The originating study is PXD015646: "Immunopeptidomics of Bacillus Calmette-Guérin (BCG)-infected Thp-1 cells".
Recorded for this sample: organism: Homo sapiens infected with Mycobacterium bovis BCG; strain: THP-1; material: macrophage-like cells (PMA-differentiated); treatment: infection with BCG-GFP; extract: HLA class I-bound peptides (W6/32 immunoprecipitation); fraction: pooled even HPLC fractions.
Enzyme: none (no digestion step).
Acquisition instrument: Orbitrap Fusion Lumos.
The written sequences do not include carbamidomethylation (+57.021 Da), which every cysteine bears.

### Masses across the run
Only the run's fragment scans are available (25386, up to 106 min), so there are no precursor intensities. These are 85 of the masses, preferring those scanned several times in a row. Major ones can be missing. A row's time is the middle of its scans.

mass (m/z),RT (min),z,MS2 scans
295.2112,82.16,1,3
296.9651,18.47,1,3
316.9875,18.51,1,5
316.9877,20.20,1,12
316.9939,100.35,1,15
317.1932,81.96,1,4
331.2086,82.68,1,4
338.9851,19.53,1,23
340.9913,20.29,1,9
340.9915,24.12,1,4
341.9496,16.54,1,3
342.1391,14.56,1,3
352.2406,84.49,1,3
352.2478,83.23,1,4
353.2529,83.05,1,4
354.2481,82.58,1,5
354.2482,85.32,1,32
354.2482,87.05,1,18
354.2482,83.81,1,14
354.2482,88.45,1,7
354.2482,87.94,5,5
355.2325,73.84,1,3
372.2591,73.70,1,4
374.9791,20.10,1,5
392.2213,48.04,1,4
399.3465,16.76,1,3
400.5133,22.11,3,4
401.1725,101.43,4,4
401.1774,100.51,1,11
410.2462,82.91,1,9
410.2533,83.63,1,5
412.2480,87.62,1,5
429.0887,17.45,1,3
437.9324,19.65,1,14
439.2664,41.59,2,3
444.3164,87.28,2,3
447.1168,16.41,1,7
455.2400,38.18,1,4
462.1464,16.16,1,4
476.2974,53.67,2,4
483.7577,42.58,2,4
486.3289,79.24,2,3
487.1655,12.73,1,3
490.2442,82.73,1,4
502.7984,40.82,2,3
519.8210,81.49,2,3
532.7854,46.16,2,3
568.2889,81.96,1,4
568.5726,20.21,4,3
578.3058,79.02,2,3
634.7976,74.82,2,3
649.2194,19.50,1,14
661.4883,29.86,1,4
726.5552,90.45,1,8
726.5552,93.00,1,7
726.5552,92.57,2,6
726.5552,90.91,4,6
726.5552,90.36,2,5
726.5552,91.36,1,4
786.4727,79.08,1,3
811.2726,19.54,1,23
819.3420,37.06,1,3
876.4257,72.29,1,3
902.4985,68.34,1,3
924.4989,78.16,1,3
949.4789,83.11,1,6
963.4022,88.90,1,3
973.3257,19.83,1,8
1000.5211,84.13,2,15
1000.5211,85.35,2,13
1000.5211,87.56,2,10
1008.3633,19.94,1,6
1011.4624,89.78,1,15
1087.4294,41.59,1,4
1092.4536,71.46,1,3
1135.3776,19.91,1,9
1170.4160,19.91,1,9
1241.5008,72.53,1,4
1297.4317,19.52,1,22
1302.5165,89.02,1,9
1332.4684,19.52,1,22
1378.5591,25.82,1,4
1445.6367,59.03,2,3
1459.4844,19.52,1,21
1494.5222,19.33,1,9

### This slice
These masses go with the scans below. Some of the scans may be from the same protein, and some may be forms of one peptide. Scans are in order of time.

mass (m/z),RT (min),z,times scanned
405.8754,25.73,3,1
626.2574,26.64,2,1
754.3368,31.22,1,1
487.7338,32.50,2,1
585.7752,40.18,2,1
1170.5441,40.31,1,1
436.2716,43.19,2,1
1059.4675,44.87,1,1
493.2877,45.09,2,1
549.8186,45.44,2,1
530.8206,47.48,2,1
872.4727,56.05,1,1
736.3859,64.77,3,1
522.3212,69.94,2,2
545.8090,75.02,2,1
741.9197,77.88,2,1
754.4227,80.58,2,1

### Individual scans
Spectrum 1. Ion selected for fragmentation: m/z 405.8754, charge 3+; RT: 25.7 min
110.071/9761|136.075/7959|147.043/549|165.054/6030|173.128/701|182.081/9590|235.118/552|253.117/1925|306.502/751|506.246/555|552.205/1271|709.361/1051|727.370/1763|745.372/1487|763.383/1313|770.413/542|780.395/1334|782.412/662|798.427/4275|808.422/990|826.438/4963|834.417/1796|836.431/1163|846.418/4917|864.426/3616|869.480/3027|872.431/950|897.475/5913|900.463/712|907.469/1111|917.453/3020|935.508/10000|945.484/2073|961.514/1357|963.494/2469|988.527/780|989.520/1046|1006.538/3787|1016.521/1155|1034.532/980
Assignments: nothing assigned
Call: not identified

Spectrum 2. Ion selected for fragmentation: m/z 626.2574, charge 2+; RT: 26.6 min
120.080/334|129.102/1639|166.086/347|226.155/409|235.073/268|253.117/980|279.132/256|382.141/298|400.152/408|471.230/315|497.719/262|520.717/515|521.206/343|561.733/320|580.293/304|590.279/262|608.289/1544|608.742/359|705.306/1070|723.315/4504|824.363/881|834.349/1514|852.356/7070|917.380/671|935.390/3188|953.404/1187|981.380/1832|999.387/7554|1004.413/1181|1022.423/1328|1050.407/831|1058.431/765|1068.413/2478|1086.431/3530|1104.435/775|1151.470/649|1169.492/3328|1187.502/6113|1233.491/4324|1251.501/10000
Assignments:
mz,ion
166.09,y1 +F
253.12,y2 +S
400.15,y3 +M[+15.9949]
561.73,y9(2+)
471.23,b4
608.29,b5 +H
723.32,b6 +D
852.36,b7 +E
999.39,b8 +M[+15.9949]
1086.43,b9 +S
382.14,y3-H2O
590.28,b5-H2O
705.31,b6-H2O
834.35,b7-H2O
935.39,b8-CH4SO
981.38,b8-H2O
1022.42,b9-CH4SO
1068.41,b9-H2O
580.29,a5
824.36,a7
1058.43,a9
1251.50,parent
235.07,M[+15.9949]S internal
120.08,imm. F
Call: EARNHDEM[+15.9949]SF (prob. 99%)

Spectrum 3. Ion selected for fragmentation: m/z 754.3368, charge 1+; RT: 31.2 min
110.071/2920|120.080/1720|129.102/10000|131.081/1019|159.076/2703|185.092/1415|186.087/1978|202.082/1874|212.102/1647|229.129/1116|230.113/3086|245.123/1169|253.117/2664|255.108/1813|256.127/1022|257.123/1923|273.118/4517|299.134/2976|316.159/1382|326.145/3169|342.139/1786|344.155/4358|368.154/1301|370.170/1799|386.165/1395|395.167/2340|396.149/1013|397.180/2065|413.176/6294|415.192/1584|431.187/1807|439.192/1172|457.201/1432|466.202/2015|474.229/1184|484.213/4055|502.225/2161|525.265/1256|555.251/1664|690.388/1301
Assignments:
mz,ion
253.12,y2 +AY
484.21,y5 +GSS
555.25,y6 +A
415.19,b6
502.23,b7 +S
466.20,y5-H2O
397.18,b6-H2O
474.23,a7
Call: GAAAGSSAY (prob. 95%)

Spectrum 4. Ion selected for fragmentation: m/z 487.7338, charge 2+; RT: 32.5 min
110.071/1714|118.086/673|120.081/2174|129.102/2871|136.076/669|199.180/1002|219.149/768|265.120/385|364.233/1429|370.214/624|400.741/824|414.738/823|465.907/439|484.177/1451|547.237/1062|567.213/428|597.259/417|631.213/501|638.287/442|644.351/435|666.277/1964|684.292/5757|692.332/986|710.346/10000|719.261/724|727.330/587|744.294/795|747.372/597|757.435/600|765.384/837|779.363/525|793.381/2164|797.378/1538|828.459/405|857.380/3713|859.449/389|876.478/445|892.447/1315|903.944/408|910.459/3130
Assignments:
mz,ion
118.09,y1 +V
265.12,y2 +M[+15.9949]
364.23,b3 +ILH
710.35,b7
857.38,b8 +M[+15.9949]
547.24,y6-CH4SO
684.29,y7-CH4SO
797.38,y8-CH4SO
692.33,b7-H2O
793.38,b8-CH4SO
199.18,a2
110.07,imm. H
Call: ILHSGSDM[+15.9949]V (prob. 90%)

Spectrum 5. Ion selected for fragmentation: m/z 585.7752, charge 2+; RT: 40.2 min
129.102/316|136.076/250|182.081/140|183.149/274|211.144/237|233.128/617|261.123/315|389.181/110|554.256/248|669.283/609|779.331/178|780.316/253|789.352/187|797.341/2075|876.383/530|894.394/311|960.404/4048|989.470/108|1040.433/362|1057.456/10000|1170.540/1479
Assignments:
mz,ion
182.08,y1 +Y
554.26,y4 +RES
669.28,y5 +D
797.34,y6 +Q
960.40,y7 +Y
1057.46,y8 +P
211.14,b2 +IP
989.47,b8
779.33,y6-H2O
780.32,y6-NH3
1040.43,y8-NH3
183.15,a2
1170.54,parent
233.13,PY-CO internal
261.12,PY internal
389.18,PYQ internal
789.35,PYQDRE internal
136.08,imm. Y
Call: IPYQDRESY (prob. 99%)

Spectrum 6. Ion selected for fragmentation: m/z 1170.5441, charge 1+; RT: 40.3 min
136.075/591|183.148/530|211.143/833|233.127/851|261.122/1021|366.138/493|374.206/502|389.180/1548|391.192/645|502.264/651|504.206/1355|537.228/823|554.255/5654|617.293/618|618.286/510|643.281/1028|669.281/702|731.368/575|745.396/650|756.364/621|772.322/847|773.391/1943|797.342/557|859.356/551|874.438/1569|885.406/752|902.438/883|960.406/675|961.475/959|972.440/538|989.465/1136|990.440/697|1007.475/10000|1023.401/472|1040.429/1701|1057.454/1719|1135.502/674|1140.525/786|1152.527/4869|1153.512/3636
Same neutral mass as scan 5, at another charge and at about the same time. Shared peaks include that scan's b2, b8, y4, y5, y6, y7 and y8.
Assignments:
mz,ion
554.26,y4
669.28,y5 +D
797.34,y6 +Q
960.41,y7 +Y
1057.45,y8 +P
211.14,b2 +IP
374.21,b3 +Y
502.26,b4 +Q
617.29,b5 +D
773.39,b6 +R
902.44,b7 +E
989.47,b8 +S
537.23,y4-NH3
1040.43,y8-NH3
756.36,b6-NH3
885.41,b7-NH3
972.44,b8-NH3
183.15,a2
745.40,a6
874.44,a7
961.48,a8
1152.53,parent-H2O
1153.51,parent-NH3
233.13,PY-CO internal
261.12,PY internal
389.18,PYQ internal
504.21,PYQD internal
136.08,imm. Y
Call: IPYQDRESY (prob. 99%)

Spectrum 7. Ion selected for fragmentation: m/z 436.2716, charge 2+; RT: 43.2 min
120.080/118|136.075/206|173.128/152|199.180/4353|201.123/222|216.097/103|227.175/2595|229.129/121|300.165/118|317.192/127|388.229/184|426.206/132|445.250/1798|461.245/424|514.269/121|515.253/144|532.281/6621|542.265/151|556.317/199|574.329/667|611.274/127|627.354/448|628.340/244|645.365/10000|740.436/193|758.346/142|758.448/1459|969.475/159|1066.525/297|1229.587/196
Assignments:
mz,ion
317.19,y3 +ARA
388.23,y4 +A
445.25,y5 +G
532.28,y6 +S
645.37,y7 +L
758.45,y8 +L
227.18,b2 +LL
229.13,y2-NH3
300.17,y3-NH3
514.27,y6-H2O
515.25,y6-NH3
627.35,y7-H2O
628.34,y7-NH3
740.44,y8-H2O
199.18,a2
173.13,LS-CO internal
201.12,LS internal
216.10,SGA internal
Call: LLLSGAARA (prob. 99%)

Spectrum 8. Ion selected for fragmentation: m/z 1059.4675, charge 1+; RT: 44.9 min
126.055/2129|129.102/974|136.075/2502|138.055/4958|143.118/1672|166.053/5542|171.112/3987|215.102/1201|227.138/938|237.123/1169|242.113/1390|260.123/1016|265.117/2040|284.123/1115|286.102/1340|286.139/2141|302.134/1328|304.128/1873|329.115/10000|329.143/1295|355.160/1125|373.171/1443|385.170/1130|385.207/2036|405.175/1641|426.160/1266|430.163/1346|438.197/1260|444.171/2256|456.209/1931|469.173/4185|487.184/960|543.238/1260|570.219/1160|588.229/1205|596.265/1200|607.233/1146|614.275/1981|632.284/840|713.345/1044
Assignments:
mz,ion
166.05,y1 +M[+15.9949]
329.12,y2 +Y
430.16,y3 +T
487.18,y4 +G
588.23,y5 +T
171.11,b2 +VA
385.21,b4 +VD
265.12,y2-CH4SO
469.17,y4-H2O
570.22,y5-H2O
713.35,b8-H2O
143.12,a2
242.11,TGT-H2O internal
260.12,TGT internal
284.12,VDS-H2O internal
286.14,AVD internal
302.13,VDS internal
373.17,AVDS internal
136.08,imm. Y
Call: VAVDSTGTYM[+15.9949] (prob. 99%)

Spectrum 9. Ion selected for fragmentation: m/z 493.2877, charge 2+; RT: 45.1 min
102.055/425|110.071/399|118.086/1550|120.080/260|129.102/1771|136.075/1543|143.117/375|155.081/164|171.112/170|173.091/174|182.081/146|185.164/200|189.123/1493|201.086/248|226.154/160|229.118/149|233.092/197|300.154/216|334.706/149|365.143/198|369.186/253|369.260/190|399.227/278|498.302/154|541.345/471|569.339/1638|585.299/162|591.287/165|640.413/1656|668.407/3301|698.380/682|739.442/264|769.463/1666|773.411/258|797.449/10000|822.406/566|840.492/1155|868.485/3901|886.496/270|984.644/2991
Assignments:
mz,ion
118.09,y1 +V
189.12,y2 +A
773.41,y7
886.50,y8 +L
369.26,b3 +VLR
498.30,b4 +E
569.34,b5 +A
668.41,b6 +V
334.71,b6(2+)
797.45,b7 +E
399.23,b7(2+)
868.49,b8 +A
171.11,y2-H2O
300.15,y3-H2O
185.16,a2
541.35,a5
640.41,a6
840.49,a8
173.09,EA-CO internal
201.09,EA internal
229.12,VE internal
102.06,imm. E
Call: VLREAVEAV (prob. 99%)

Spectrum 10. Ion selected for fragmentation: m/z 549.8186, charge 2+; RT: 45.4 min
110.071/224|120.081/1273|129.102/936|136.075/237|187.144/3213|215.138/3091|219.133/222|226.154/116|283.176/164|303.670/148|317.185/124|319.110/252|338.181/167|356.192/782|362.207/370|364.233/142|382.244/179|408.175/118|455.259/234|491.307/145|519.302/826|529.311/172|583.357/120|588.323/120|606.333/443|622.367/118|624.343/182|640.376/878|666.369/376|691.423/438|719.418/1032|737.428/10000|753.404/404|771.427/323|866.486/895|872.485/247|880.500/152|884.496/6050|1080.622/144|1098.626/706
Assignments:
mz,ion
219.13,y2 +SL
356.19,y3 +H
455.26,y4 +V
583.36,y5 +K
640.38,y6 +G
737.43,y7 +P
884.50,y8 +F
215.14,b2 +TL
362.21,b3 +F
880.50,b8
338.18,y3-H2O
283.18,y5-H2O(2+)
622.37,y6-H2O
719.42,y7-H2O
866.49,y8-H2O
187.14,a2
1098.63,parent
382.24,PGKV internal
519.30,PGKVH internal
606.33,PGKVHS internal
110.07,imm. H
120.08,imm. F
Call: TLFPGKVHSL (prob. 99%)

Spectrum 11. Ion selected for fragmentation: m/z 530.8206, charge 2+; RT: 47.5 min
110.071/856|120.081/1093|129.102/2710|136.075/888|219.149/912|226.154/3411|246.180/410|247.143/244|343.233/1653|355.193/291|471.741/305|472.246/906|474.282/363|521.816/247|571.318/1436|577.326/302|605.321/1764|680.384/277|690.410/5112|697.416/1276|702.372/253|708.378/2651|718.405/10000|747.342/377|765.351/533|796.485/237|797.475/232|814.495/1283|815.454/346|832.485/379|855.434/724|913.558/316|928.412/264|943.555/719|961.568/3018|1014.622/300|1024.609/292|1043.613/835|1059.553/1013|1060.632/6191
Assignments:
mz,ion
246.18,y2 +KV
343.23,y3 +P
814.50,y7
913.56,y8 +V
247.14,b2 +FV
474.28,b4 +AR
605.32,b5 +M
718.41,b6 +I
815.45,b7 +P
943.56,b8 +K
797.48,y7-NH3
219.15,a2
577.33,a5
690.41,a6
521.82,parent-H2O(2+)
1060.63,parent
120.08,imm. F
Call: FVARMIPKV (prob. 99%)

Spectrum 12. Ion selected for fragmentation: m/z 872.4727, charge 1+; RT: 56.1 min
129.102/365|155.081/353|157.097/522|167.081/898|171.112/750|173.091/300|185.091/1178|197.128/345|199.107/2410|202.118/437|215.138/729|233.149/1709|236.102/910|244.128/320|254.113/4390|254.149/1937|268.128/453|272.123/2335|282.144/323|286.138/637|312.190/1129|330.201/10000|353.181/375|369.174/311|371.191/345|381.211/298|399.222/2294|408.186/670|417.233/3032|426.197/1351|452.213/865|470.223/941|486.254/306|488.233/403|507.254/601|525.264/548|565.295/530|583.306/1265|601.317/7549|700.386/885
Assignments:
mz,ion
233.15,y2 +TL
330.20,y3 +P
417.23,y4 +S
601.32,y6 +PS
700.39,y7 +V
173.09,b2 +AT
215.14,y2-H2O
312.19,y3-H2O
399.22,y4-H2O
486.25,y5-H2O
583.31,y6-H2O
525.26,b6-H2O
157.10,PS-CO internal
167.08,PS-H2O internal
171.11,PT-CO internal
185.09,PS internal
197.13,VP internal
199.11,PT internal
254.11,PSS-H2O internal
268.13,SPT-H2O internal
272.12,PSS internal
286.14,SPT internal
369.17,PSSP internal
371.19,VPSS internal
470.22,PSSPT internal
Call: ATVPSSPTL (prob. 99%)

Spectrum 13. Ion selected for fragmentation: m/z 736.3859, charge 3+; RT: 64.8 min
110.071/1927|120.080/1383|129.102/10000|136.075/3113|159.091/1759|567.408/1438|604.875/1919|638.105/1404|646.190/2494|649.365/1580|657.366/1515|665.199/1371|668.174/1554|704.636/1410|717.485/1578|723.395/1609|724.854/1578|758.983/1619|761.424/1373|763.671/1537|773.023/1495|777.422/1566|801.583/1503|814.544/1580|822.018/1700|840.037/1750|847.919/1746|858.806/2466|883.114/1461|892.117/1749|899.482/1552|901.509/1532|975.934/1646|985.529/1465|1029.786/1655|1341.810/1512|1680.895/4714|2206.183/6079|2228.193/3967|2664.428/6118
Assignments: nothing assigned
Call: no confident match

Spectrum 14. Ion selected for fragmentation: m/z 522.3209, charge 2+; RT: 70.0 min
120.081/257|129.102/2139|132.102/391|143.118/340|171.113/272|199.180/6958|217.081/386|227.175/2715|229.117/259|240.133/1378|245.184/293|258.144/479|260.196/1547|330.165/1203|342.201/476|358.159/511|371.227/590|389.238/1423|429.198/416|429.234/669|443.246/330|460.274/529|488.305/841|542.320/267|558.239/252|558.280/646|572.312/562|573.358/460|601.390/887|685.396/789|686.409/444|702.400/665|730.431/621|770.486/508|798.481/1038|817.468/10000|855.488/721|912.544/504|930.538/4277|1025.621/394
Assignments:
mz,ion
132.10,y1 +I
260.20,y2 +K
389.24,y3 +E
488.31,y4 +V
601.39,y5 +L
730.43,y6 +E
817.47,y7 +S
930.54,y8 +L
227.18,b2 +IL
443.25,b4 +SE
912.54,b8
371.23,y3-H2O
199.18,a2
217.08,SE internal
229.12,VE internal
240.13,EK-H2O internal
258.14,EK internal
330.17,LSE internal
342.20,ELV internal
429.23,SELV internal
Call: ILSELVEKI (prob. 99%)

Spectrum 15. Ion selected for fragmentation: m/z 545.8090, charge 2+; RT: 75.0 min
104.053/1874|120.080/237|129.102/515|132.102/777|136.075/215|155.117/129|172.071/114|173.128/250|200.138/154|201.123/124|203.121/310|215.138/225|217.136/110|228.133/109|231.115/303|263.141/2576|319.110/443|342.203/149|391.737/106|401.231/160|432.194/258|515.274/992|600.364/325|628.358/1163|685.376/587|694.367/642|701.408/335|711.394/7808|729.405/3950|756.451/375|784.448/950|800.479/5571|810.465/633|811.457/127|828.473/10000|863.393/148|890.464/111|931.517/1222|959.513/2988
Assignments:
mz,ion
132.10,y1 +L
263.14,y2 +M
401.23,b3 +RIM
515.27,b4 +N
628.36,b5 +L
729.41,b6 +T
828.47,b7 +V
959.51,b8 +M
711.39,b6-H2O
810.47,b7-H2O
600.36,a5
701.41,a6
800.48,a7
931.52,a8
173.13,TV-CO internal
200.14,NL-CO internal
201.12,TV internal
203.12,VM-CO internal
215.14,LT internal
228.13,NL internal
231.12,VM internal
104.05,imm. M
Call: RIMNLTVML (prob. 99%)

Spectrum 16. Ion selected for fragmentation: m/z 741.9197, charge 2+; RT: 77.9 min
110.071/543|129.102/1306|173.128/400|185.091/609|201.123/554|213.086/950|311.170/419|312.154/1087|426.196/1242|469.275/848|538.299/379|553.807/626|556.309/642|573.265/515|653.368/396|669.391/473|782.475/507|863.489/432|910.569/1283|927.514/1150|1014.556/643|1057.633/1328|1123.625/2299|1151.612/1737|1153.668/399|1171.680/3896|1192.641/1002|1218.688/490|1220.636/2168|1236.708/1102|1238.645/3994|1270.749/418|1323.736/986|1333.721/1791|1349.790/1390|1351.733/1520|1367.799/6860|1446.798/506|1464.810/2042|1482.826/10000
Assignments:
mz,ion
469.28,y4
556.31,y5 +S
669.39,y6 +L
782.48,y7 +L
910.57,y8 +K
1057.63,y9 +F
1171.68,y10 +N
1270.75,y11 +V
1367.80,y12 +P
213.09,b2 +DP
312.15,b3 +V
426.20,b4 +N
573.27,b5 +F
1014.56,b9
1151.61,b10 +H
1238.65,b11 +S
1351.73,b12 +L
538.30,y5-H2O
1153.67,y10-H2O
1349.79,y12-H2O
1220.64,b11-H2O
1333.72,b12-H2O
185.09,a2
1123.63,a10
1323.74,a12
1482.83,parent
173.13,LS-CO internal
201.12,LS internal
311.17,PVN internal
110.07,imm. H
Call: DPVNFKLLSHSLL (prob. 99%)

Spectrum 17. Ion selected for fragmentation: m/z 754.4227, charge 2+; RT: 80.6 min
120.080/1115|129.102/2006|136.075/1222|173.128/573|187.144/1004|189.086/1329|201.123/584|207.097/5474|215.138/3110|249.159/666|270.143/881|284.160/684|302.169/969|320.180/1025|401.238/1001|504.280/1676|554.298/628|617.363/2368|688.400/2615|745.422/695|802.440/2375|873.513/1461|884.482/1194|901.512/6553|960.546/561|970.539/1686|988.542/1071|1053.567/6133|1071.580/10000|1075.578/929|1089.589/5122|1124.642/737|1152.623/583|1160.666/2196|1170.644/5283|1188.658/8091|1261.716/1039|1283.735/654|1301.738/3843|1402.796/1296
Assignments:
mz,ion
207.10,y2 +TS
320.18,y3 +L
504.28,b4
617.36,b5 +L
688.40,b6 +A
802.44,b7 +N
901.51,b8 +V
988.54,b9 +S
1089.59,b10 +T
1188.66,b11 +V
1301.74,b12 +L
1402.80,b13 +T
189.09,y2-H2O
302.17,y3-H2O
401.24,y4-H2O
1261.72,y12-H2O
884.48,b8-NH3
970.54,b9-H2O
1071.58,b10-H2O
1170.64,b11-H2O
1283.74,b12-H2O
201.12,a2
873.51,a8
960.55,a9
1160.67,a11
187.14,LT-CO internal
215.14,LT internal
120.08,imm. F
Call: LDKFLANVSTVLTS (prob. 99%)

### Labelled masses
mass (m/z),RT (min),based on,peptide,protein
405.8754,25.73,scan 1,unknown,-
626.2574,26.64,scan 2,EARNHDEM[+15.9949]SF,ITSN2
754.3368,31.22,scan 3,GAAAGSSAY,RASA1
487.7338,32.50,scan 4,ILHSGSDM[+15.9949]V,C3
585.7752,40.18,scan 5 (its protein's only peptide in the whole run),IPYQDRESY,ZNF106 (rests on one peptide)
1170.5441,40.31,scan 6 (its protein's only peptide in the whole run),IPYQDRESY,ZNF106 (rests on one peptide)
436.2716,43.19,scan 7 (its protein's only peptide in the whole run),LLLSGAARA,PRTN3 (rests on one peptide)
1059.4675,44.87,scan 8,VAVDSTGTYM[+15.9949],WDR46
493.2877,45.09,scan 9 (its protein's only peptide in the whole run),VLREAVEAV,LIX1L (rests on one peptide)
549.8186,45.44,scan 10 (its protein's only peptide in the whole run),TLFPGKVHSL,WDR6 (rests on one peptide)
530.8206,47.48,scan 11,FVARMIPKV,TRMT112
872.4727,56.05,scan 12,ATVPSSPTL,RIMBP3 (or a close relative)
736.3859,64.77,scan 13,unknown,-
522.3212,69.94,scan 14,ILSELVEKI,RASA1
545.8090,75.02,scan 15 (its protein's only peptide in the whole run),RIMNLTVML,NUDCD1 (rests on one peptide)
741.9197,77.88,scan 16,DPVNFKLLSHSLL,"HBA of Bos taurus (or a close relative), a contaminant"
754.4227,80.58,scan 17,LDKFLANVSTVLTS,"HBA of Bos taurus (or a close relative), a contaminant"

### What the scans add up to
- Scans 3 and 14: 2 peptides of Ras GTPase-activating protein 1 (RASA1, P20936, Homo sapiens). These scans cover residues 22-30 and 851-859 of its 1047 residues.
- Scans 16 and 17: 2 peptides of Hemoglobin subunit alpha (HBA, P01966, Bos taurus), a common contaminant. These scans cover residues 95-107 and 126-139 of its 142 residues.